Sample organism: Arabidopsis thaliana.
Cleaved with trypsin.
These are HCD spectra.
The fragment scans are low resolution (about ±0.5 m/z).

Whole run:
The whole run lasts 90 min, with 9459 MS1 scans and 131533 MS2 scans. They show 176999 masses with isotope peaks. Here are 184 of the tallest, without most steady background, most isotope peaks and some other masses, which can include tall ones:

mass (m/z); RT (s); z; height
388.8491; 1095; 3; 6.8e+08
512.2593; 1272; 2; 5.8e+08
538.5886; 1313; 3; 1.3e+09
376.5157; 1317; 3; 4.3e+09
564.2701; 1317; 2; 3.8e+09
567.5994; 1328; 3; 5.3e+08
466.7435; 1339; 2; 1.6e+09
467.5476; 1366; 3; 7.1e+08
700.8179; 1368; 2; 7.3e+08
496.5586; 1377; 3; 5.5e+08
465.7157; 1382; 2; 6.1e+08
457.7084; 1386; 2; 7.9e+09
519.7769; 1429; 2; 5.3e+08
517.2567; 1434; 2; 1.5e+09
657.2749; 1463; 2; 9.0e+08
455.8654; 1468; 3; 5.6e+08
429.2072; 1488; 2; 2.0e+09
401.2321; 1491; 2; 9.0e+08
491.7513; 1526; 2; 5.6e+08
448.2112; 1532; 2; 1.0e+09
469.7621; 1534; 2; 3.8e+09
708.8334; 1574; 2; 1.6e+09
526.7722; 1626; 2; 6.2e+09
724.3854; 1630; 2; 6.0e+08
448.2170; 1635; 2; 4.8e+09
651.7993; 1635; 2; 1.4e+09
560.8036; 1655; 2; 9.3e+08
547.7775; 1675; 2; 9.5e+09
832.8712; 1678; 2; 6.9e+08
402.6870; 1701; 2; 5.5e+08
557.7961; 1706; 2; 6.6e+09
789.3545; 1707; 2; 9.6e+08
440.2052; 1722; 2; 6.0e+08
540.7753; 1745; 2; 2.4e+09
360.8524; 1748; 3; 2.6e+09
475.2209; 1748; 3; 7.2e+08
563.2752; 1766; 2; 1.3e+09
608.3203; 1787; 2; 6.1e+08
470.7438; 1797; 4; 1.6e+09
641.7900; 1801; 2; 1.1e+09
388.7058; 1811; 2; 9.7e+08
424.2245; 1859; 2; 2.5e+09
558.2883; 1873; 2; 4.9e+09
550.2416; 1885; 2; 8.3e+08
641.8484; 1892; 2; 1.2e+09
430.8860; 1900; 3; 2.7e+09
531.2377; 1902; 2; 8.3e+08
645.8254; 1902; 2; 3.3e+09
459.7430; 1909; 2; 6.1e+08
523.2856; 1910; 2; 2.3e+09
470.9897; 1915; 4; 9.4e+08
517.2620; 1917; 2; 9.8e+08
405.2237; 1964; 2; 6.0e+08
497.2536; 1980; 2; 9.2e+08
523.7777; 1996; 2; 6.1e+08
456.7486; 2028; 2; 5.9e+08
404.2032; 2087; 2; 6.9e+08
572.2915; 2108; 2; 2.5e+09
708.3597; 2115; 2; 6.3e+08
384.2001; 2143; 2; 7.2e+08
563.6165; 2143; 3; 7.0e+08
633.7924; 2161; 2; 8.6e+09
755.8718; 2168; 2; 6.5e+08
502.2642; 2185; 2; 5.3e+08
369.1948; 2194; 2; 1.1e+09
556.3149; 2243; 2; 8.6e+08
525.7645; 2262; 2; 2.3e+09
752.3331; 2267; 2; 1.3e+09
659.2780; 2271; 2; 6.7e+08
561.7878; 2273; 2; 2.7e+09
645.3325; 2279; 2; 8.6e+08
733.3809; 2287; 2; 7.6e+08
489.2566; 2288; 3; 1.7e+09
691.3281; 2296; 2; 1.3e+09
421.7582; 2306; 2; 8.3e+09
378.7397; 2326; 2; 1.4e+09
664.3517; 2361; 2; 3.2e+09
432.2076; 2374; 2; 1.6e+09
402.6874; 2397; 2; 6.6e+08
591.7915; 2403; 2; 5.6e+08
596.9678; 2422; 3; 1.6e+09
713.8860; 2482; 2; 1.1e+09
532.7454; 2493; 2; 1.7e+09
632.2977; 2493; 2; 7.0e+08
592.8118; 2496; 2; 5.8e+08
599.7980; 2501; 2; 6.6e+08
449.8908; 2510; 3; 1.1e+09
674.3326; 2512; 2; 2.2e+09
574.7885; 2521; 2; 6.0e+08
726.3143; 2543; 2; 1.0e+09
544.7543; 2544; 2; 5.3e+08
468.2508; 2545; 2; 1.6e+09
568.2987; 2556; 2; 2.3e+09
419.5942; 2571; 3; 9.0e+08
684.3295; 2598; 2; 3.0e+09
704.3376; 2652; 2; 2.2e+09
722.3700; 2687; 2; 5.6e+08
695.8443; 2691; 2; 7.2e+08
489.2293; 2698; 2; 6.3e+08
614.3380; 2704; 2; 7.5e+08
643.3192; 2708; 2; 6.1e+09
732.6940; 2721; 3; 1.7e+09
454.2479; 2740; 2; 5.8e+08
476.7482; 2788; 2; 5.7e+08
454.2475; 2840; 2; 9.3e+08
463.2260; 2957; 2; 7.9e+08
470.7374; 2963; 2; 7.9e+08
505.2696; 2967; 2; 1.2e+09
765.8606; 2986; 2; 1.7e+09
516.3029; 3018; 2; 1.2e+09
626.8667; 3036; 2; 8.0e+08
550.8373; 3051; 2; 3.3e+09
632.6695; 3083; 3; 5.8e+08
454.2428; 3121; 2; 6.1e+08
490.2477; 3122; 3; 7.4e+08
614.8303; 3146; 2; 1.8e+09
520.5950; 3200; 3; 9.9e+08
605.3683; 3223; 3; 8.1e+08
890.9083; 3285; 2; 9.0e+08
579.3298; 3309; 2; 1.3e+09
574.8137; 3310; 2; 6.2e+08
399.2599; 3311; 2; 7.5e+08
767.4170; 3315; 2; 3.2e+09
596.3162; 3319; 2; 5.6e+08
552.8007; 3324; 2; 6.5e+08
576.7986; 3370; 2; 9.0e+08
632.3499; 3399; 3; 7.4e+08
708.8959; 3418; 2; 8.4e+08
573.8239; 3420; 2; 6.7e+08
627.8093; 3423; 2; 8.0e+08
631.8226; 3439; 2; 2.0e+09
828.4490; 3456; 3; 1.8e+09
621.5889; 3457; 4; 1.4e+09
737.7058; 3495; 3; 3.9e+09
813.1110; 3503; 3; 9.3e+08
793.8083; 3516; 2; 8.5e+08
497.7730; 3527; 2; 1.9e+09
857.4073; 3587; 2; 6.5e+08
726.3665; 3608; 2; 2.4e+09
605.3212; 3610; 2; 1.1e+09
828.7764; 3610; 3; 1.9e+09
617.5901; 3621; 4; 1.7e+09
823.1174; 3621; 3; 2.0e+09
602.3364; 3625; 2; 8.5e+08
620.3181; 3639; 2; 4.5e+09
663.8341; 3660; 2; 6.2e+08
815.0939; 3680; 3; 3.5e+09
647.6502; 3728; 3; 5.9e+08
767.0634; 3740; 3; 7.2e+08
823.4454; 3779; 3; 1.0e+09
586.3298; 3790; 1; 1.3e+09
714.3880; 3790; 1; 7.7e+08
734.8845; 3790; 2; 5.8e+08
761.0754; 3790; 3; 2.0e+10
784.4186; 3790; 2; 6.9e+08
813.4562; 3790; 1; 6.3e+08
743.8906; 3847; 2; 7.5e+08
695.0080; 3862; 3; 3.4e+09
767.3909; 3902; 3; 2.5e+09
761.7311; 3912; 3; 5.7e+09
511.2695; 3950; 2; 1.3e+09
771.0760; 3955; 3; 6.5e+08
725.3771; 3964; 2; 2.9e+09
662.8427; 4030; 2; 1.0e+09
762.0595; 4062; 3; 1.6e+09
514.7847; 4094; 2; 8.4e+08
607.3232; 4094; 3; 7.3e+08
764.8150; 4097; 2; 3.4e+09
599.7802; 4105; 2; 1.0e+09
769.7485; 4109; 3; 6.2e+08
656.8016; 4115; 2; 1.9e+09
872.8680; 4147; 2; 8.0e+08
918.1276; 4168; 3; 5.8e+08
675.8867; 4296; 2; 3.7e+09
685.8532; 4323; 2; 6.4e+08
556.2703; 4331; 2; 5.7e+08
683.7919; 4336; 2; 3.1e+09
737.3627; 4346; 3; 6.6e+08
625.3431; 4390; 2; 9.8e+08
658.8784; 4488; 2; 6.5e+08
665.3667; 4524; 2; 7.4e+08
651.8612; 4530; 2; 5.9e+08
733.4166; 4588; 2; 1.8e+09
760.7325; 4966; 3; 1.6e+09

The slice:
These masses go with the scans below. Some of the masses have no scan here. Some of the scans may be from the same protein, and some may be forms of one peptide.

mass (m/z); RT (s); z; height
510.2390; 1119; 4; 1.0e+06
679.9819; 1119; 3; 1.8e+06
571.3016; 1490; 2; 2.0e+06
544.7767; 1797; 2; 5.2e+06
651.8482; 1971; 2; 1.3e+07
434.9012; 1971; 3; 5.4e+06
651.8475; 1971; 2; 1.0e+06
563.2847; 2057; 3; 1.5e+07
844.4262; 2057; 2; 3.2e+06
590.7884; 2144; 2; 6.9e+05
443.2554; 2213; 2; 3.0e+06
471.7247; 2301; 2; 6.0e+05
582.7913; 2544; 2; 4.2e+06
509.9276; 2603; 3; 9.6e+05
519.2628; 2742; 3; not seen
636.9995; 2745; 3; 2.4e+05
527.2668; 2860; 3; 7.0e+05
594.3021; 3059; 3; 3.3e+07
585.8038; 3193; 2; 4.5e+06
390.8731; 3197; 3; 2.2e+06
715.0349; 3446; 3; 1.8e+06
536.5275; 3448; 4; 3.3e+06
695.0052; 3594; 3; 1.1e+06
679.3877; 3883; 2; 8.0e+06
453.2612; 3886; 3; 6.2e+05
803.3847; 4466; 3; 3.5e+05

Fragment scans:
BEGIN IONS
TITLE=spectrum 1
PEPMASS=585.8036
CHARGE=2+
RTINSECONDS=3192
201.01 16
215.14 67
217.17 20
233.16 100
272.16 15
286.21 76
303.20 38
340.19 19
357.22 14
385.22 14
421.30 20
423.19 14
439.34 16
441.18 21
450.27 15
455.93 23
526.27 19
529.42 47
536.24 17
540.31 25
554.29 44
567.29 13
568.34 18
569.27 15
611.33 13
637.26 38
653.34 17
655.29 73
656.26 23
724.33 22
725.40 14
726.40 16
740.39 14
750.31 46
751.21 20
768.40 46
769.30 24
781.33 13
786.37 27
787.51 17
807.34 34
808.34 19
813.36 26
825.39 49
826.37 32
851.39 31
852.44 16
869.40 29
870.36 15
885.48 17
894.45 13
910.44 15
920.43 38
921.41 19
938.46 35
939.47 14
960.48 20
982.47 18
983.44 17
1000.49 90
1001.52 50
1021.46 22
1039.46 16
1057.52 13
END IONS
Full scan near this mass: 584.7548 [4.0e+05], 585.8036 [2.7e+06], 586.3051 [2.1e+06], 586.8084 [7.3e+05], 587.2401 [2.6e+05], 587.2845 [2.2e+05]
Annotation: 233.16 y2+; 286.21 b3+; 357.22 a4+; 385.22 b4+; 724.33 b7+; 786.37 y7+; 787.51 y7+ iso1; 807.34 b8-H2O+; 808.34 b8-H2O+ iso1; 825.39 b8+; 826.37 b8+ iso1; 885.48 y8+; 910.44 a9+; 920.43 b9-H2O+; 921.41 b9-H2O+ iso1; 938.46 b9+; 939.47 b9+ iso1; 982.47 y9-H2O+; 1000.49 y9+; 1001.52 y9+ iso1; 1021.46 b10-H2O+; 1039.46 b10+
Sequence: AVDVSDHTITL
Confidence: 0.99
From: Acetolactate synthase small subunit 1, chloroplastic (AHASS1, Q93YZ7)

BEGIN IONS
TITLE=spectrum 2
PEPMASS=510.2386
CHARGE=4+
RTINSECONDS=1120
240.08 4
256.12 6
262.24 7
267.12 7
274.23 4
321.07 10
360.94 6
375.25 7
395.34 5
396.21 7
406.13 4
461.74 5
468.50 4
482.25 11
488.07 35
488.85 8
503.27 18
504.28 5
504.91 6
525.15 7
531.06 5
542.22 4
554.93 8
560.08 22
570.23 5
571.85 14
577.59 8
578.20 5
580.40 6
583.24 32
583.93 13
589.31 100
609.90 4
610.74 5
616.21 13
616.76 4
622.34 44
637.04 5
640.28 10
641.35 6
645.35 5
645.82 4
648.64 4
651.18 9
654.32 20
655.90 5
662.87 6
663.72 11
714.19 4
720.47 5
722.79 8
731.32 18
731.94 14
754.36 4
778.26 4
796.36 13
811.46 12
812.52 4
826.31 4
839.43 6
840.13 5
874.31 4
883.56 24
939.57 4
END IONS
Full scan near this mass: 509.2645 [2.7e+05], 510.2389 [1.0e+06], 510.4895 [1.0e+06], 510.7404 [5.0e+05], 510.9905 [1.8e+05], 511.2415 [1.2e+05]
Annotation: 256.12 b3-H2O+; 262.24 y2+; 274.23 b3+; 321.07 y5++; 375.25 y3+; 488.07 y12+++; 503.27 y4+; 504.28 y4+ iso1; 560.08 y14+++; 589.31 y15+++ or y10-H2O++; 622.34 y16+++ or b17+++; 640.28 y5+; 651.18 y17+++; 662.87 y11++; 714.19 b7+; 731.32 y12++; 754.36 y6+; 796.36 y13++; 811.46 y7+; 812.52 y7+ iso1; 839.43 y14++; 939.57 y8+
Sequence: SSVSSEHEQQQGNHQISR
Confidence: 0.99
From: hypothetical protein (At4g36970, A0A654FW99)

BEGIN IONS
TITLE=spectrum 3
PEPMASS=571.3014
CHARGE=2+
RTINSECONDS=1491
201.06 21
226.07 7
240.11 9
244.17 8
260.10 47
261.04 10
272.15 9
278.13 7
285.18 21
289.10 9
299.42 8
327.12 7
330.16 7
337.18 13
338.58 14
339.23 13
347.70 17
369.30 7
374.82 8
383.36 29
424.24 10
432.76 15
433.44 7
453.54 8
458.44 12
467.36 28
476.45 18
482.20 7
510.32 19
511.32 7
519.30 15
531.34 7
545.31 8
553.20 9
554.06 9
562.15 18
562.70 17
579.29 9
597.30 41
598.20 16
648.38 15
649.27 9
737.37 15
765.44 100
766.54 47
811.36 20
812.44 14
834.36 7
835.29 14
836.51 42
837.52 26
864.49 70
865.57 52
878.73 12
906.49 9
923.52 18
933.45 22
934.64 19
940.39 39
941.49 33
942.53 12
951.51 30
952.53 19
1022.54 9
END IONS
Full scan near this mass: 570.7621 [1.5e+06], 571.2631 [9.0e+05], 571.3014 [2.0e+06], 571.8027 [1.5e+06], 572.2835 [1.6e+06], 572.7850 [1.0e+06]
Annotation: 260.10 y3-H2O+; 278.13 y3+; 285.18 b2+; 299.42 b5++; 383.36 b7++; 476.45 b9++; 482.20 a4+; 510.32 b4+; 511.32 b4+ iso1; 545.31 y6+; 579.29 b5-H2O+; 597.30 b5+; 598.20 b5+ iso1; 737.37 a7+; 765.44 b7+; 766.54 b7+ iso1; 864.49 b8+; 923.52 a9+; 933.45 b9-H2O+; 951.51 b9+; 952.53 b9+ iso1; 1022.54 b10+
Sequence: RQPQSPAVSAT
Confidence: 0.99
From: Heme-binding-like protein At3g10130, chloroplastic (At3g10130, Q9SR77)

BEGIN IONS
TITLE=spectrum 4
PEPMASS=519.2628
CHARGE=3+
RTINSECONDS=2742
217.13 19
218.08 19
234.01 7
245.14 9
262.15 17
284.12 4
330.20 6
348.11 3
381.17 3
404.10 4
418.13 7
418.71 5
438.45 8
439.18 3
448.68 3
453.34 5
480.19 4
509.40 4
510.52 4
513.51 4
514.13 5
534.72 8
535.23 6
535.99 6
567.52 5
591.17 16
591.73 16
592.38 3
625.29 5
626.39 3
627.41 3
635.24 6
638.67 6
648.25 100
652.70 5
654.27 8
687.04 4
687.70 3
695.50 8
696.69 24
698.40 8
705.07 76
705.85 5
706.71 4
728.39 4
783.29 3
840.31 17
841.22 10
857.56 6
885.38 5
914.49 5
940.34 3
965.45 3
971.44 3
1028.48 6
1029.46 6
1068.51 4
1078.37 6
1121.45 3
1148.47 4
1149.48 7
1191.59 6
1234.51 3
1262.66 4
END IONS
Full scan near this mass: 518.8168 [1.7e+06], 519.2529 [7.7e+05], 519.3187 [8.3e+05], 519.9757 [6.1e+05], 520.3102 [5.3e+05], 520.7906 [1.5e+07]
Annotation: 245.14 b2-NH3+; 262.15 b2+; 381.17 y3+; 438.45 y4+; 534.72 y9++; 591.73 y10++; 648.25 y11++; 654.27 y6+; 705.07 y12++; 783.29 y7+; 1068.51 y9+
Sequence: FNLLREESEGYAK
Confidence: 0.99
From: THO complex subunit 2 (THO2, F4IAT2)

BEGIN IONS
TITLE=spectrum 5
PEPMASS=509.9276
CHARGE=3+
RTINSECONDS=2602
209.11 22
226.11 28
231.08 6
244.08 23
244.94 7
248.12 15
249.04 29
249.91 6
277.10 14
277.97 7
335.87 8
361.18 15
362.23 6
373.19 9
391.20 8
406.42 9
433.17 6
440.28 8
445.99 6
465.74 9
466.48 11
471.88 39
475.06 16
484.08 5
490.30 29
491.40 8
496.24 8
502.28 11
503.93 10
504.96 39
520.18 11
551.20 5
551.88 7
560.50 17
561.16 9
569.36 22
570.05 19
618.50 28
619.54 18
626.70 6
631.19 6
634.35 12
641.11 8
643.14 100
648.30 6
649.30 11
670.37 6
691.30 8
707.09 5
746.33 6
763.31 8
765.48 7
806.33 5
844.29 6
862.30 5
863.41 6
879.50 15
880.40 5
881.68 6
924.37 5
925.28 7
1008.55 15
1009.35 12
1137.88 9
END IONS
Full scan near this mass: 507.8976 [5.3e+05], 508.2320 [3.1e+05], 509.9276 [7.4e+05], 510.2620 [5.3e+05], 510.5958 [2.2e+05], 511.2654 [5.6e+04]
Annotation: 226.11 b2-H2O+; 231.08 y2-NH3+; 244.08 b2+; 248.12 y2+; 361.18 y3+; 373.19 b3-H2O+ or b6-H2O++; 391.20 b3+; 440.28 y7++; 471.88 y11+++; 490.30 y4+; 491.40 y4+ iso1; 502.28 b4-H2O+; 503.93 p-H2O+++; 504.96 y8++; 520.18 b4+; 560.50 y9-H2O++; 569.36 y9++; 618.50 y5+; 631.19 b5-H2O+; 643.14 y10++; 649.30 b5+; 691.30 b11++; 707.09 y11++; 746.33 b6-NH3+; 763.31 b6+; 765.48 y6+; 879.50 y7+; 880.40 y7+ iso1; 1008.55 y8+; 1009.35 y8+ iso1
Sequence: DKFEENFKELTK
Confidence: 0.99
From: Tripeptidyl-peptidase 2 (TPP2, F4JVN6)

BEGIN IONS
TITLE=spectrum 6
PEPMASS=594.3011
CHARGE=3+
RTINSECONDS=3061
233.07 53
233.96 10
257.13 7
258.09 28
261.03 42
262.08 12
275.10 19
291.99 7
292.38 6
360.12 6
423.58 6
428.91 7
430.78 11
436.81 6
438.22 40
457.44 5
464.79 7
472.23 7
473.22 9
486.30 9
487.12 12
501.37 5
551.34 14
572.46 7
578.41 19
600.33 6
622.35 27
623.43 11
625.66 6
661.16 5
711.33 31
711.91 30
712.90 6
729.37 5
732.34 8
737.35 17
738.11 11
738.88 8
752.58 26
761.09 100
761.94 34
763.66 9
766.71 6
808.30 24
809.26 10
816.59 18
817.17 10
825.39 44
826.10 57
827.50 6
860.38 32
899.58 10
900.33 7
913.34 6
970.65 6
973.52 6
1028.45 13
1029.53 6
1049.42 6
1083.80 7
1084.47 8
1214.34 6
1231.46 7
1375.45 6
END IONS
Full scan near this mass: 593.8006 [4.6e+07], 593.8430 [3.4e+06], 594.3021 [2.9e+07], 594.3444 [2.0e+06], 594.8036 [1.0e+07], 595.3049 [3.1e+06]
Annotation: 233.07 a2+; 257.13 y2-H2O+; 258.09 y2-NH3+; 261.03 b2+; 275.10 y2+; 360.12 b3+; 430.78 b7++; 438.22 y3+; 487.12 b8++; 551.34 y4+; 600.33 b5-NH3+; 622.35 y5+; 623.43 y5+ iso1; 711.33 y12++; 732.34 b6+; 737.35 y6+; 761.09 y13++; 808.30 y7+; 809.26 y7+ iso1; 816.59 y14-H2O++; 825.39 y14++; 860.38 b7+; 973.52 b8+; 1049.42 y9+
Sequence: MEVTRDQLADALYQK
Confidence: 0.99
From: Tripeptidyl-peptidase 2 (TPP2, F4JVN6)

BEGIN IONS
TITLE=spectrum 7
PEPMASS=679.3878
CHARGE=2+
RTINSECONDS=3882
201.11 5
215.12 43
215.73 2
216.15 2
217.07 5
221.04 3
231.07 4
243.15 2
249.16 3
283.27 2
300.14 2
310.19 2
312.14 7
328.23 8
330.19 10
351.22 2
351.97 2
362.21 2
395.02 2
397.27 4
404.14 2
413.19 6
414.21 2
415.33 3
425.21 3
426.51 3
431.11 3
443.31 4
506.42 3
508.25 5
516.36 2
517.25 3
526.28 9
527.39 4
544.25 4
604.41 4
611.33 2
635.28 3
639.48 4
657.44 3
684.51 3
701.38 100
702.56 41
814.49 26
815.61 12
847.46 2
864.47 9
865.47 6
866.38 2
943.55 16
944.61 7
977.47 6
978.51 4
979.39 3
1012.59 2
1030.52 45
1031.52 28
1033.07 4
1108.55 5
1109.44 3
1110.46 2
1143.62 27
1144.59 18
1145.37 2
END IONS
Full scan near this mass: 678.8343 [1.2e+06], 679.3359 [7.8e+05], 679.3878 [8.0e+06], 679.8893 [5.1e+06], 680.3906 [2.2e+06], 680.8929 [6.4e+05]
Annotation: 215.12 b2+; 300.14 a3+; 310.19 b3-H2O+; 328.23 b3+; 351.22 y6++; 397.27 b4-H2O+; 404.14 y3+; 415.33 b4+; 517.25 y4+; 526.28 b5-H2O+; 544.25 b5+; 604.41 y5+; 657.44 b6+; 701.38 y6+; 702.56 y6+ iso1; 814.49 y7+; 815.61 y7+ iso1; 943.55 y8+; 944.61 y8+ iso1; 1012.59 y9-H2O+; 1030.52 y9+; 1031.52 y9+ iso1; 1143.62 y10+; 1144.59 y10+ iso1
Sequence: TLLSELPSLQTR
Confidence: 0.99
From: Sorting nexin 2A (SNX2A, Q8L5Z7)

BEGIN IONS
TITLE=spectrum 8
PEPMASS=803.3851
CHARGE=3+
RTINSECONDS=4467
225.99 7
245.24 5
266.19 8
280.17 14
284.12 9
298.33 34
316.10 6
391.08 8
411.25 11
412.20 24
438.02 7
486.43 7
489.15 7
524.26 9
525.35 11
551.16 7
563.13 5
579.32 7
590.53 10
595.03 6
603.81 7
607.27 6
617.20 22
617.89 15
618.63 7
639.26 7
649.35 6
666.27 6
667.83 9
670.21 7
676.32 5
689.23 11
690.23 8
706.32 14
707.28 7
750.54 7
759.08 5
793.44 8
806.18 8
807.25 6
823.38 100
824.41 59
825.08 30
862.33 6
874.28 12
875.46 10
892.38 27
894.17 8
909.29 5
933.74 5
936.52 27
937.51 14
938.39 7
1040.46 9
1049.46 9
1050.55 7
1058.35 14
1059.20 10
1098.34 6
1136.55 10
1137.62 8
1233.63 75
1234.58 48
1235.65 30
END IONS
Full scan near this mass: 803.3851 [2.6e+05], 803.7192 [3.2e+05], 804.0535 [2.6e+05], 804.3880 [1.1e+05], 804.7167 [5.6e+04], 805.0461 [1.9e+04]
Annotation: 391.08 b3+; 412.20 y7++; 489.15 b4-NH3+; 524.26 y4+; 525.35 y9++; 579.32 b10-H2O++; 607.27 a5+; 617.20 y11++ or b5-H2O+; 639.26 y5+; 689.23 b6-NH3+; 706.32 b6+; 707.28 b6+ iso1; 759.08 y14++; 793.44 b14++; 823.38 y7+; 824.41 y7+ iso1; 892.38 b7+; 936.52 y8+; 937.51 y8+ iso1; 1049.46 y9+; 1050.55 y9+ iso1; 1136.55 y10+; 1137.62 y10+ iso1; 1233.63 y11+; 1234.58 y11+ iso1
Sequence: QYVDEAWPSVPSILPSDAYDR
Confidence: 0.99
From: Glutathione S-transferase U13 (GSTU13, Q9FUS6)

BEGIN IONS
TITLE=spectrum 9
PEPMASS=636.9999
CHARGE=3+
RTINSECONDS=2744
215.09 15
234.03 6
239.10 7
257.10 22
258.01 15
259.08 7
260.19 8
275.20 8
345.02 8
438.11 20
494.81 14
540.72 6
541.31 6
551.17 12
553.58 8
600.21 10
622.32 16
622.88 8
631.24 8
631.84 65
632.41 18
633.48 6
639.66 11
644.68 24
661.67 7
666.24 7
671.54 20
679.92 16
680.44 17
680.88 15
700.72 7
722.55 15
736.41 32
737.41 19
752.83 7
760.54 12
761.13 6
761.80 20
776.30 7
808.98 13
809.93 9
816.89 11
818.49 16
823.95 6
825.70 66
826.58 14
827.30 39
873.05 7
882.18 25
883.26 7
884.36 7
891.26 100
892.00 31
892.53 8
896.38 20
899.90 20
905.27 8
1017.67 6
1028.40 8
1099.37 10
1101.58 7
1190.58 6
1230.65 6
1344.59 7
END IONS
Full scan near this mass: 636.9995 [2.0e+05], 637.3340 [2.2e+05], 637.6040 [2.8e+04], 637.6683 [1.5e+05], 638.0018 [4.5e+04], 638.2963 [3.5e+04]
Against scan 6, this peptide measures about 128.10 Da heavier. The peaks in common include scan 6's y2+, y3+, y5+, y13++ and y14++. Moved by the same mass, divided by the ion's charge: scan 6's b7++ to 494.81 (b8++ here), b8+ to 1101.58 (b9+ here).
Annotation: 257.10 y2-H2O+; 260.19 b2+; 275.20 y2+; 438.11 y3+; 494.81 b8++; 551.17 y4+ or b9++; 622.32 y5+; 631.24 p-H2O+++; 644.68 b11++; 679.92 b12++; 736.41 b13++; 761.13 y13++; 808.98 b14-H2O++; 825.70 y14++; 873.05 b15-H2O++; 882.18 b15++ or y15-H2O++; 891.26 y15++; 1101.58 b9+
Sequence: KMEVTRDQLADALYQK
Confidence: 0.99
From: Tripeptidyl-peptidase 2 (TPP2, F4JVN6)

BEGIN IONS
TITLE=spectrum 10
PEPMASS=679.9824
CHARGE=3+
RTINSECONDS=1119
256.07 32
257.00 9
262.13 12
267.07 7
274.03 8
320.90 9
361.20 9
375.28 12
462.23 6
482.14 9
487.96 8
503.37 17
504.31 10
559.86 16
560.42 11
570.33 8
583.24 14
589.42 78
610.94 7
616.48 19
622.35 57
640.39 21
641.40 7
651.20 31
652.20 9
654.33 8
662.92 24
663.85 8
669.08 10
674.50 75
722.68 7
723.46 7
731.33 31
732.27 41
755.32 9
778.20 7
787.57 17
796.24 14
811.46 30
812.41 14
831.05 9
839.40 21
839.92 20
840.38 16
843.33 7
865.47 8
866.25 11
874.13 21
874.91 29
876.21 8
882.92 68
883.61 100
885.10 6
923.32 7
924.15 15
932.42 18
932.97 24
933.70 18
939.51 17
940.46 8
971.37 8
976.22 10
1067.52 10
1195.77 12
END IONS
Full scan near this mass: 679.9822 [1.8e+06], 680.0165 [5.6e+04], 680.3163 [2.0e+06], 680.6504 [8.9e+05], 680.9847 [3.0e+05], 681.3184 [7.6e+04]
Same neutral mass as scan 2, at another charge and at about the same time. Recurring here: scan 2's y5++, y7+, y8+, y11++, y12++, y13++, y14++ and y17+++.
Annotation: 256.07 b3-H2O+; 262.13 y2+; 274.03 b3+; 320.90 y5++; 361.20 b4+; 375.28 y3+; 503.37 y4+; 589.42 y15+++ or y10-H2O++; 640.39 y5+; 641.40 y5+ iso1; 651.20 y17+++; 662.92 y11++; 731.33 y12++; 796.24 y13++; 811.46 y7+; 812.41 y7+ iso1; 839.40 y14++; 843.33 b8+; 882.92 y15++; 932.42 y16++ or b17++; 939.51 y8+; 940.46 y8+ iso1; 971.37 b9+; 976.22 y17++; 1067.52 y9+; 1195.77 y10+
Sequence: SSVSSEHEQQQGNHQISR
Confidence: 0.99
From: hypothetical protein (At4g36970, A0A654FW99)

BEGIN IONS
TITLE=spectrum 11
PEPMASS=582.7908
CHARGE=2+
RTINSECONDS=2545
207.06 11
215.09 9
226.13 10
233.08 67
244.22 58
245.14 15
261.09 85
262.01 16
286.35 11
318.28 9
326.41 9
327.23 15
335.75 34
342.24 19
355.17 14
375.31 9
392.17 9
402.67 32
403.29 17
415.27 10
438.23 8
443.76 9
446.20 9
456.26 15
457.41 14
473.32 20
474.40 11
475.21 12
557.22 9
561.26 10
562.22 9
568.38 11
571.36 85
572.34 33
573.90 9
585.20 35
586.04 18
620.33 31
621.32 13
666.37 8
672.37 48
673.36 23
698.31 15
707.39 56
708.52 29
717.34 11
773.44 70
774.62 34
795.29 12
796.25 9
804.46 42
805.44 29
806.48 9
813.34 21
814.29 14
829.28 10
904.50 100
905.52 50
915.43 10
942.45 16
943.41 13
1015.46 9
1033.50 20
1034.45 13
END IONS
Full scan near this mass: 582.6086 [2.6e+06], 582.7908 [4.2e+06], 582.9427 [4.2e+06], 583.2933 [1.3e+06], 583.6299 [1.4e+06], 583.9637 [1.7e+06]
Annotation: 233.08 a2+; 261.09 b2+; 286.35 y5++; 375.31 y3+; 392.17 b3+; 456.26 y4-H2O+; 475.21 b4-H2O+; 571.36 y5+; 572.34 y5+ iso1; 573.90 p-H2O++; 672.37 y6+; 673.36 y6+ iso1; 773.44 y7+; 774.62 y7+ iso1; 904.50 y8+; 905.52 y8+ iso1; 1033.50 y9+; 1034.45 y9+ iso1
Sequence: MEMTTPVVTR
Confidence: 0.99
From: Heme-binding-like protein At3g10130, chloroplastic (At3g10130, Q9SR77)

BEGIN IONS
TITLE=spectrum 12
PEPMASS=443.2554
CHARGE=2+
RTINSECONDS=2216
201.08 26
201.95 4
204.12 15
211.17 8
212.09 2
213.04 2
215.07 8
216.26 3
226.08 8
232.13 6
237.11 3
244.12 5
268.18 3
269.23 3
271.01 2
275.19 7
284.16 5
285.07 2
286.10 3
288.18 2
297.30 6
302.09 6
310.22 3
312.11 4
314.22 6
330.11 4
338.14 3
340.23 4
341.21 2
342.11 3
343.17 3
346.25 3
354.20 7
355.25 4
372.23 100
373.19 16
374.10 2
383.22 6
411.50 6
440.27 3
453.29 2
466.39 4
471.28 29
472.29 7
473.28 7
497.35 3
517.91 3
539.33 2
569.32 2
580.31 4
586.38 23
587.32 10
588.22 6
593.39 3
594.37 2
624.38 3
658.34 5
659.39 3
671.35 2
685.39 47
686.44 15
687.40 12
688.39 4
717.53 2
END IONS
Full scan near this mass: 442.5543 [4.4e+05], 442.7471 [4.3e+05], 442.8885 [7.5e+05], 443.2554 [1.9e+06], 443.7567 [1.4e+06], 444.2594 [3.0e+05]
Annotation: 201.08 b2+; 204.12 y2+; 275.19 y3+; 372.23 y4+; 373.19 y4+ iso1; 471.28 y5+; 472.29 y5+ iso1; 569.32 y6-NH3+; 586.38 y6+; 587.32 y6+ iso1; 593.39 b6-H2O+; 685.39 y7+; 686.44 y7+ iso1
Sequence: SIVDVPAGK
Confidence: 0.99
From: ATP synthase subunit alpha, mitochondrial (ATPA, P92549)

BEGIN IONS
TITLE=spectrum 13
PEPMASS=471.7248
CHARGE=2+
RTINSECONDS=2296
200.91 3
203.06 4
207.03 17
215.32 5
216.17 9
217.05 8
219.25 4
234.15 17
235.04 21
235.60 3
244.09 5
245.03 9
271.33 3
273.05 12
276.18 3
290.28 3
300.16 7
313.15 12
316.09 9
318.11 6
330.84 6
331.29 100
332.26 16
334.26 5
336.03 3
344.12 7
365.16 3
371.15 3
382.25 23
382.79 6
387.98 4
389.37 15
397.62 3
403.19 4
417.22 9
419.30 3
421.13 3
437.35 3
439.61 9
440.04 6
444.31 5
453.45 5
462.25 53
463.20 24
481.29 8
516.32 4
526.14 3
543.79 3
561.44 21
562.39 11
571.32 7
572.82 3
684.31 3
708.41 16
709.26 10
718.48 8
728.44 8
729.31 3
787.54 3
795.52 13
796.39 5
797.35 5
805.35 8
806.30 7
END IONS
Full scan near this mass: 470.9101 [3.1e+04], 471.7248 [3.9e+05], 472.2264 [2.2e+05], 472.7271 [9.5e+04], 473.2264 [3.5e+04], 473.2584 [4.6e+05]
Annotation: 207.03 a2+; 216.17 y2-H2O+; 234.15 y2+; 235.04 b2+; 313.15 y3-H2O+; 331.29 y3+; 382.25 b3+; 444.31 y4-H2O+; 462.25 y4+; 481.29 b4+; 561.44 y5+; 708.41 y6+; 795.52 y7+
Sequence: M(+15.99)SFVMPSK
Confidence: 0.99
From: Heme-binding-like protein At3g10130, chloroplastic (At3g10130, Q9SR77)

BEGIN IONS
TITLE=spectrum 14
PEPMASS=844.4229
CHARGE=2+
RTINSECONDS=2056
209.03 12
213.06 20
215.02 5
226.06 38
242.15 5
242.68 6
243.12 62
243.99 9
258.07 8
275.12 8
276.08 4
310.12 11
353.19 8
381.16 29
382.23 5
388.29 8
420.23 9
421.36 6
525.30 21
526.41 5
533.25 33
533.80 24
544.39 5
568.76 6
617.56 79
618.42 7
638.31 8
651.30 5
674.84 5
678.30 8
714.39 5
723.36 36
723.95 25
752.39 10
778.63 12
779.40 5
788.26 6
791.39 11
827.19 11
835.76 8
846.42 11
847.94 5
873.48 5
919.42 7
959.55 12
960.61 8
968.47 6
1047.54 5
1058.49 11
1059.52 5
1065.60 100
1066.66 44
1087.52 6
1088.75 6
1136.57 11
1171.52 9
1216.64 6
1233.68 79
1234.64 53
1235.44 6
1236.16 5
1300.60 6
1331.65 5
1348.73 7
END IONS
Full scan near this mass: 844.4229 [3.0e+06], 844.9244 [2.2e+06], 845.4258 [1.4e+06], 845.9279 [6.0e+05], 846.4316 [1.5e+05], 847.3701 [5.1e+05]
Annotation: 215.02 a2+; 226.06 b2-NH3+; 243.12 b2+; 258.07 y2-NH3+; 275.12 y2+; 388.29 y3+; 525.30 y4+; 526.41 y4+ iso1; 533.25 y9++; 568.76 y10++; 617.56 y11++; 638.31 y5+; 674.84 y12++; 714.39 y13-H2O++; 723.36 y13++; 752.39 y6+; 778.63 y14-H2O++; 919.42 b9-NH3+; 968.47 y8+; 1047.54 y9-H2O+; 1065.60 y9+; 1066.66 y9+ iso1; 1136.57 y10+; 1216.64 y11-NH3+; 1233.68 y11+; 1234.64 y11+ iso1; 1300.60 b12+; 1331.65 y12-NH3+; 1348.73 y12+
Sequence: NQPDPAPSENLHIQK
Confidence: 0.99
From: hypothetical protein (AXX17_At1g17890, A0A178W6J0)

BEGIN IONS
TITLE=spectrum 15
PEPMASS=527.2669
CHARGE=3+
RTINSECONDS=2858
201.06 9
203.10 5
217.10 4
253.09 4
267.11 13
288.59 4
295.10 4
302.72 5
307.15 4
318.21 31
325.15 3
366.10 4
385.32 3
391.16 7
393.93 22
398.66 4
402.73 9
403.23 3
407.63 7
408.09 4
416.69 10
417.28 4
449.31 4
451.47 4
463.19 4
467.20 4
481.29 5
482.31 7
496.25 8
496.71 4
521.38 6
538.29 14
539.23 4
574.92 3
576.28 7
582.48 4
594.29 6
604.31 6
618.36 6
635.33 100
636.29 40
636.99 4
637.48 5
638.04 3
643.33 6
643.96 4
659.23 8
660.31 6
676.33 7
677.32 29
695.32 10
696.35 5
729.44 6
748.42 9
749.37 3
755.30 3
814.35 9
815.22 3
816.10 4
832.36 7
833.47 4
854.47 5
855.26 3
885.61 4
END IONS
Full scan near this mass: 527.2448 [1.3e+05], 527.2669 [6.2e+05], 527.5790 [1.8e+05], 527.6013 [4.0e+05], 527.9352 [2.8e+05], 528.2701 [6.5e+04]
Annotation: 201.06 a2+; 318.21 y5++; 391.16 y3+; 416.69 b7++; 463.19 b4-H2O+; 481.29 b4+; 538.29 y4+; 539.23 y4+ iso1; 576.28 b5-H2O+; 594.29 b5+; 635.33 y5+; 636.29 y5+ iso1; 676.33 y11++; 677.32 b6-H2O+; 695.32 b6+; 696.35 b6+ iso1; 748.42 y6+; 749.37 y6+ iso1; 814.35 b7-H2O+; 815.22 b7-H2O+ iso1; 832.36 b7+; 833.47 b7+ iso1
Sequence: EVHDLTHLPFSER
Confidence: 0.99
From: Acetolactate synthase small subunit 1, chloroplastic (AHASS1, Q93YZ7)

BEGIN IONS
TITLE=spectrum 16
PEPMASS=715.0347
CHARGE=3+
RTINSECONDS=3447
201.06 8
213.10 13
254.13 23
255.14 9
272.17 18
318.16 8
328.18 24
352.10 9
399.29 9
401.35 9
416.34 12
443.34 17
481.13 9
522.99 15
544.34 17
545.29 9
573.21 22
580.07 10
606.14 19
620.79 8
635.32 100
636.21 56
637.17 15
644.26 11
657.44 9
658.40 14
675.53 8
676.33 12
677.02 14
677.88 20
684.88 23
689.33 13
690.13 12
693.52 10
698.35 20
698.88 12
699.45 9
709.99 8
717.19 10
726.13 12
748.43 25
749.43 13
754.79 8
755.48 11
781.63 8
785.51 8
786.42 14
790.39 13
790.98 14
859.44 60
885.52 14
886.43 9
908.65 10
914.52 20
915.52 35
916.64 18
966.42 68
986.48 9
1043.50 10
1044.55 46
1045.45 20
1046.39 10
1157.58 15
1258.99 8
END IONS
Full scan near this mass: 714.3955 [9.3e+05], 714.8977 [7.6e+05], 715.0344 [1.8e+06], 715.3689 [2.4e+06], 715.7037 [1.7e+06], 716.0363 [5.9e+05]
Compared with scan 15, the neutral mass is about 563.30 Da heavier. Recurring here: scan 15's y5+, y5++, y6+ and y11++. Moved by the same mass, divided by the ion's charge: that scan's b4+ to 1044.55 (b9+ here), b5+ to 1157.58 (b10+ here), b7++ to 698.35 (b12++ here).
Annotation: 213.10 b2+; 318.16 y5++; 328.18 b3+; 399.29 a4+; 443.34 y7++; 522.99 b9++; 573.21 y14+++; 620.79 b11-H2O++; 635.32 y5+; 675.53 b6-H2O+; 676.33 y11++; 689.33 b12-H2O++; 698.35 b12++; 726.13 y12++; 748.43 y6+; 749.43 y6+ iso1; 754.79 b13++; 781.63 y13-H2O++; 790.39 y13++; 885.52 y7+; 886.43 y7+ iso1; 908.65 y15++; 966.42 y16++; 986.48 y8+; 1044.55 b9+; 1045.45 b9+ iso1; 1157.58 b10+
Sequence: LVDVHEVHDLTHLPFSER
Confidence: 0.99
From: Acetolactate synthase small subunit 1, chloroplastic (AHASS1, Q93YZ7)

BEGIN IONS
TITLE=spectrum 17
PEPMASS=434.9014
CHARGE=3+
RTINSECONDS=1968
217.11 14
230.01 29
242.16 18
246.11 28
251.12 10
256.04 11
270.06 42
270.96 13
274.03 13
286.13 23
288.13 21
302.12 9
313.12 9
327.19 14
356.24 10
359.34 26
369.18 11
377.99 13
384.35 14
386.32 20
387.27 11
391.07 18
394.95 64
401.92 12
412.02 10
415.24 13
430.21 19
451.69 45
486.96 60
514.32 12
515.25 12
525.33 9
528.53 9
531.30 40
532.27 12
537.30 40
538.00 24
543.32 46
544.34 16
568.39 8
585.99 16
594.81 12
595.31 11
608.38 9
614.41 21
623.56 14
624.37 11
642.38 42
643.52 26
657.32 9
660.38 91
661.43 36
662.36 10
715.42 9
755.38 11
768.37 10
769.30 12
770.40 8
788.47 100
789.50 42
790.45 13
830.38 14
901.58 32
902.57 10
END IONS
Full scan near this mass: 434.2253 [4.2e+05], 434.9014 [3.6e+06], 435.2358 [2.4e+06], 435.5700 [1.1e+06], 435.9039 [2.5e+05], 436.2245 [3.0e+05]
Annotation: 230.01 b3+; 246.11 y2+; 313.12 b4-H2O+ or b7-H2O++; 359.34 y3+; 394.95 y7++; 415.24 b9++; 451.69 y8++; 486.96 y9++; 514.32 y5-NH3+; 531.30 y5+; 532.27 y5+ iso1; 537.30 y10++; 594.81 y11++; 623.56 y12++; 660.38 y6+; 661.43 y6+ iso1; 788.47 y7+; 789.50 y7+ iso1; 901.58 y8+; 902.57 y8+ iso1
Sequence: GGDTAIKEGDLVK
Confidence: 0.99
From: ATP synthase subunit alpha, mitochondrial (ATPA, P92549)

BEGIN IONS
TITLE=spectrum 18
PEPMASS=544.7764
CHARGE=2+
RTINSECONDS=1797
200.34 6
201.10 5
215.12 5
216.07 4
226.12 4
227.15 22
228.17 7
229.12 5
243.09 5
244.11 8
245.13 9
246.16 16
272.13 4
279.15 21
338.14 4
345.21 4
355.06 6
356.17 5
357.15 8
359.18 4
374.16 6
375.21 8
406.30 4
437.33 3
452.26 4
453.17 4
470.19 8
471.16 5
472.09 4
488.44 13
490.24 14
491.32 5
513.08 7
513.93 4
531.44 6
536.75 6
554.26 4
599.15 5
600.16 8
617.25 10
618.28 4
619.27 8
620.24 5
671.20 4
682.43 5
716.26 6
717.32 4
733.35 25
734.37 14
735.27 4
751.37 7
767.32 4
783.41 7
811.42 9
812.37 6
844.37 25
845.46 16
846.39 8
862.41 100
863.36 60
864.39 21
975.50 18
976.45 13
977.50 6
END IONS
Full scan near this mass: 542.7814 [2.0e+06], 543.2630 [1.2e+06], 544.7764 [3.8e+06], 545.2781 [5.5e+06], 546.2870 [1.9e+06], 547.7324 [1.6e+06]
Annotation: 227.15 b2+; 246.16 y2+; 338.14 b3-H2O+; 356.17 b3+; 357.15 y3-H2O+; 375.21 y3+; 452.26 b4-H2O+; 453.17 b4-NH3+; 470.19 b4+; 488.44 y8++; 490.24 y4+; 491.32 y4+ iso1; 619.27 y5+; 716.26 y6-NH3+; 733.35 y6+; 734.37 y6+ iso1; 844.37 y7-H2O+; 845.46 y7-H2O+ iso1; 862.41 y7+; 863.36 y7+ iso1; 975.50 y8+; 976.45 y8+ iso1
Sequence: LIENEDEVK
Confidence: 0.99
From: Uncharacterized protein F9D24.20 (ECAP, Q9M2K5)

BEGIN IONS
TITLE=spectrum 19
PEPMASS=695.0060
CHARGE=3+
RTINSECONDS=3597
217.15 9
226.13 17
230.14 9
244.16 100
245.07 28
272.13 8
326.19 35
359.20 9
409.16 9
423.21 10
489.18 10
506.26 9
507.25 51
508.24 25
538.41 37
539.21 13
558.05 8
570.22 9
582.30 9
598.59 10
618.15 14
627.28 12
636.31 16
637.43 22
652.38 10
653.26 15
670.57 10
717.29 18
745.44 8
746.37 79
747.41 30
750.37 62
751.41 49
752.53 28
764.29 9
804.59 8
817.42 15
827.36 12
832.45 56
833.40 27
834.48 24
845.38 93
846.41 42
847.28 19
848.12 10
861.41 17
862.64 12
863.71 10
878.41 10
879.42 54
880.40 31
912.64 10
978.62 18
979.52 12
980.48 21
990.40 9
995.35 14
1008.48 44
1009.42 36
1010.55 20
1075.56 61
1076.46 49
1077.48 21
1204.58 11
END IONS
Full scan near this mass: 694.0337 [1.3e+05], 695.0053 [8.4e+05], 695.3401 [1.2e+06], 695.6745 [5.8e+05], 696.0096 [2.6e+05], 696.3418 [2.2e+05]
Annotation: 226.13 y2-H2O+; 230.14 a2+; 244.16 y2+; 359.20 y3+ or b3+; 423.21 b9++; 506.26 y4+; 538.41 y9++; 636.31 y5-NH3+; 653.26 y5+; 746.37 b8+; 747.41 b8+ iso1; 750.37 y6+; 827.36 b9-H2O+; 845.38 b9+; 846.41 b9+ iso1; 861.41 y7-H2O+; 879.42 y7+; 880.40 y7+ iso1; 990.40 b10-H2O+; 1008.48 b10+; 1009.42 b10+ iso1; 1075.56 y9+; 1076.46 y9+ iso1; 1204.58 b12+
Sequence: KETSAGGDVYPVEPFFDPK
Confidence: 0.99
From: Acetolactate synthase small subunit 1, chloroplastic (AHASS1, Q93YZ7)

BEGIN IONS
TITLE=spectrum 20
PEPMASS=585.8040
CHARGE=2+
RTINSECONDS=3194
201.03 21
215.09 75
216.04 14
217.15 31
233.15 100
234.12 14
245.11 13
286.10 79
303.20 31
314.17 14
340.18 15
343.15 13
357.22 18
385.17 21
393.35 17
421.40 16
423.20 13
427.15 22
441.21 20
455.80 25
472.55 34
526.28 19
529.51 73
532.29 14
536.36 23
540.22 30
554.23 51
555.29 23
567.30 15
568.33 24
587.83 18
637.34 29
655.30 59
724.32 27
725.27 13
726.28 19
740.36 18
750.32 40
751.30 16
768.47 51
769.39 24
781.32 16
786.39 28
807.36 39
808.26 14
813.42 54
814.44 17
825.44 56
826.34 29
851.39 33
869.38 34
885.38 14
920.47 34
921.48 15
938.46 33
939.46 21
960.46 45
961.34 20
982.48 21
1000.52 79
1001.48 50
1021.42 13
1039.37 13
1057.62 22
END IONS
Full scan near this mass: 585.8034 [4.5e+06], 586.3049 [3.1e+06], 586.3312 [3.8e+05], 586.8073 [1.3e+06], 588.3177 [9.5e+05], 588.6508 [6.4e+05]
Same precursor as scan 1 and at about the same time. Shared peaks include scan 1's b7+, b8+, b9+, b10+, y2+, y7+, y8+ and y9+.
Annotation: 233.15 y2+; 286.10 b3+; 357.22 a4+; 385.17 b4+; 724.32 b7+; 725.27 b7+ iso1; 786.39 y7+; 807.36 b8-H2O+; 808.26 b8-H2O+ iso1; 825.44 b8+; 826.34 b8+ iso1; 885.38 y8+; 920.47 b9-H2O+; 921.48 b9-H2O+ iso1; 938.46 b9+; 939.46 b9+ iso1; 982.48 y9-H2O+; 1000.52 y9+; 1001.48 y9+ iso1; 1021.42 b10-H2O+; 1039.37 b10+
Sequence: AVDVSDHTITL
Confidence: 0.99
From: Acetolactate synthase small subunit 1, chloroplastic (AHASS1, Q93YZ7)

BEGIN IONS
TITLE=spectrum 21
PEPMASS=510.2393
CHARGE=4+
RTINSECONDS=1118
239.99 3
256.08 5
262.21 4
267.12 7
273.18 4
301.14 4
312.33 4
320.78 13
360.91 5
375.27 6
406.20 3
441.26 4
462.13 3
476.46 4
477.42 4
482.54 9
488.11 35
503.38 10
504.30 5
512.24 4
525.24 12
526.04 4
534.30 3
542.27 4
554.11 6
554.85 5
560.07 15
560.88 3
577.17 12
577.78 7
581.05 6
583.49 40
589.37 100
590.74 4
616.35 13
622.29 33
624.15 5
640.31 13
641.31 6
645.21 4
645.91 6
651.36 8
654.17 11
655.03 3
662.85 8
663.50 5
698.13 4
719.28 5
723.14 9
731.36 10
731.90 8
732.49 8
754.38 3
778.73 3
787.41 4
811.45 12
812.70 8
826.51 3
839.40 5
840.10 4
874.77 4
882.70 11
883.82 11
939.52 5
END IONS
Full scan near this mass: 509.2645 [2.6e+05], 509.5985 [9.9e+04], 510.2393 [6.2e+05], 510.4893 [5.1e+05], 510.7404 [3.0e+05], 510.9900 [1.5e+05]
Same neutral mass as scan 10, at another charge and at about the same time. Recurring here: that scan's y5+, y5++, y7+, y8+, y11++, y12++, y14++ and y15++.
Annotation: 256.08 b3-H2O+; 262.21 y2+; 320.78 y5++; 375.27 y3+; 488.11 y12+++; 503.38 y4+; 534.30 y9++; 560.07 y14+++; 577.17 b6+; 589.37 y15+++ or y10-H2O++; 622.29 y16+++ or b17+++; 640.31 y5+; 641.31 y5+ iso1; 662.85 y11++; 731.36 y12++; 754.38 y6+; 811.45 y7+; 839.40 y14++; 882.70 y15++; 939.52 y8+
Sequence: SSVSSEHEQQQGNHQISR
Confidence: 0.99
From: hypothetical protein (At4g36970, A0A654FW99)

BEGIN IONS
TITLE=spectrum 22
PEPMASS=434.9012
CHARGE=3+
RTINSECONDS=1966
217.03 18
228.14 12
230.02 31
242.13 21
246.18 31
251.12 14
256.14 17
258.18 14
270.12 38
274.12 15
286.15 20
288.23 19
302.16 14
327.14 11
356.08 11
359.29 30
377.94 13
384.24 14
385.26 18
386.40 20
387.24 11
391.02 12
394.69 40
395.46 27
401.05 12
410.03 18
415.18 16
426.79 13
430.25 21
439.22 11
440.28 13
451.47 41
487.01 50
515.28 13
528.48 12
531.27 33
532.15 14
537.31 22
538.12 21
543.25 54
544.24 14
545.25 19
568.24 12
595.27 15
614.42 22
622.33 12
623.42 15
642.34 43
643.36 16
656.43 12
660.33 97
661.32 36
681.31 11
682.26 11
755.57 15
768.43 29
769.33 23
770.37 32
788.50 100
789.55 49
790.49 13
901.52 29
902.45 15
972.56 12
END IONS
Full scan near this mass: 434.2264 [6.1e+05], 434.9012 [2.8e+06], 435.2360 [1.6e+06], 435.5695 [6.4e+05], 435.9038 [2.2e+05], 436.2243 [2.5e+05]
Same precursor as scan 17 and at about the same time. The peaks in common include scan 17's y7+, y7++, y8+, y8++, y9++, y10++, y11++ and y12++.
Annotation: 228.14 y2-H2O+; 230.02 b3+; 246.18 y2+; 258.18 b6++; 359.29 y3+; 394.69 y7++; 415.18 b9++; 451.47 y8++; 487.01 y9++; 515.28 b6+; 531.27 y5+; 532.15 y5+ iso1; 537.31 y10++; 595.27 y11++; 623.42 y12++; 660.33 y6+; 661.32 y6+ iso1; 788.50 y7+; 789.55 y7+ iso1; 901.52 y8+; 902.45 y8+ iso1; 972.56 y9+
Sequence: GGDTAIKEGDLVK
Confidence: 0.99
From: ATP synthase subunit alpha, mitochondrial (ATPA, P92549)

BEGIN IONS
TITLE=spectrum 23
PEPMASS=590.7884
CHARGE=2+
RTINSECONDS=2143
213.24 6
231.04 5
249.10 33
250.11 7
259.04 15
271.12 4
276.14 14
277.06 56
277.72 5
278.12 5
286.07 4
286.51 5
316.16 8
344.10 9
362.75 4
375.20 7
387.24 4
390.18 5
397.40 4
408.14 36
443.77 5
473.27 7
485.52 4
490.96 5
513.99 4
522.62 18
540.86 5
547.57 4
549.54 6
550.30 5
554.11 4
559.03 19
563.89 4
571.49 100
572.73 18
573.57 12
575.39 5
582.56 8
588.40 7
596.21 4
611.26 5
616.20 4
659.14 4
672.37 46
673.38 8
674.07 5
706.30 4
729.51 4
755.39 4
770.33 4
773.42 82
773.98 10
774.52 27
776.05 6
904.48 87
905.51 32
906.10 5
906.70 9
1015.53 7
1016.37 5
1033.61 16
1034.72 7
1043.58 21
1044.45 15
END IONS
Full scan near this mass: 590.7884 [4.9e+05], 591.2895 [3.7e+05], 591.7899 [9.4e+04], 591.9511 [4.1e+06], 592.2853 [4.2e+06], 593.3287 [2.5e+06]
Compared with scan 11, this peptide measures about 16.00 Da heavier. Recurring here: that scan's y3+, y5+, y6+, y7+, y8+ and y9+. Moved by the same mass: scan 11's b2+ to 277.06, b3+ to 408.14.
Annotation: 249.10 a2+; 259.04 b2-H2O+; 276.14 y2+; 277.06 b2+; 375.20 y3+; 387.24 y7++; 390.18 b3-H2O+; 408.14 b3+; 571.49 y5+; 582.56 p-NH3++; 672.37 y6+; 673.38 y6+ iso1; 755.39 y7-H2O+; 773.42 y7+; 904.48 y8+; 905.51 y8+ iso1; 1015.53 y9-H2O+; 1016.37 y9-H2O+ iso1; 1033.61 y9+; 1034.72 y9+ iso1
Sequence: M(+15.99)EMTTPVVTR
Confidence: 0.99
From: Heme-binding-like protein At3g10130, chloroplastic (At3g10130, Q9SR77)

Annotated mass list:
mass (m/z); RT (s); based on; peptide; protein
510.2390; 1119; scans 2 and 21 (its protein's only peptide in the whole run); SSVSSEHEQQQGNHQISR; hypothetical protein (A0A654FW99) (rests on one peptide)
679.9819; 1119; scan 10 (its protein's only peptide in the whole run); SSVSSEHEQQQGNHQISR; hypothetical protein (A0A654FW99) (rests on one peptide)
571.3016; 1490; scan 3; RQPQSPAVSAT; At3g10130
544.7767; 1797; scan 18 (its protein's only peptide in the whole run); LIENEDEVK; ECAP (rests on one peptide)
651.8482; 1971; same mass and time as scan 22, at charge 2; GGDTAIKEGDLVK; ATPA
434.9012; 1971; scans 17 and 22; GGDTAIKEGDLVK; ATPA
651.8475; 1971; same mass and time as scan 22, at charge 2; GGDTAIKEGDLVK; ATPA
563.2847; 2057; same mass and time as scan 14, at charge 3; NQPDPAPSENLHIQK; hypothetical protein (A0A178W6J0)
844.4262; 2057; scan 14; NQPDPAPSENLHIQK; hypothetical protein (A0A178W6J0)
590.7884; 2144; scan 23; M(+15.99)EMTTPVVTR; At3g10130
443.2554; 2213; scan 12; SIVDVPAGK; ATPA
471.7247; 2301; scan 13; M(+15.99)SFVMPSK; At3g10130
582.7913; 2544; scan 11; MEMTTPVVTR; At3g10130
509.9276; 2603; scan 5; DKFEENFKELTK; TPP2
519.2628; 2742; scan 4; FNLLREESEGYAK; THO2
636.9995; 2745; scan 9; KMEVTRDQLADALYQK; TPP2
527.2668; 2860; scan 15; EVHDLTHLPFSER; AHASS1
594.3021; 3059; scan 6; MEVTRDQLADALYQK; TPP2
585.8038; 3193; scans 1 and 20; AVDVSDHTITL; AHASS1
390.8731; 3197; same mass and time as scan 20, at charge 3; AVDVSDHTITL; AHASS1
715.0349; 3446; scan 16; LVDVHEVHDLTHLPFSER; AHASS1
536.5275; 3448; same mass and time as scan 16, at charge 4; LVDVHEVHDLTHLPFSER; AHASS1
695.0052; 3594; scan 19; KETSAGGDVYPVEPFFDPK; AHASS1
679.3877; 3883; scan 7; TLLSELPSLQTR; SNX2A
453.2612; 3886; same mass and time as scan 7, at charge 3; TLLSELPSLQTR; SNX2A
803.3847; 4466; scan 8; QYVDEAWPSVPSILPSDAYDR; GSTU13

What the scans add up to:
- Scans 1, 15, 16, 19 and 20: 4 peptides of Acetolactate synthase small subunit 1, chloroplastic (AHASS1, Q93YZ7). These scans cover residues 279-297, 384-401 and 429-439 of its 491 residues.
- Scans 3, 11, 13 and 23: 3 peptides of Heme-binding-like protein At3g10130, chloroplastic (At3g10130, Q9SR77). These scans cover residues 50-60, 175-184 and 212-219 of its 309 residues.
- Scans 5, 6 and 9: 3 peptides of Tripeptidyl-peptidase 2 (TPP2, F4JVN6). These scans cover residues 1248-1263 and 1289-1300 of its 1380 residues.
- Scans 12, 17 and 22: 2 peptides of ATP synthase subunit alpha, mitochondrial (ATPA, P92549). These scans cover residues 79-91 and 95-103 of its 507 residues.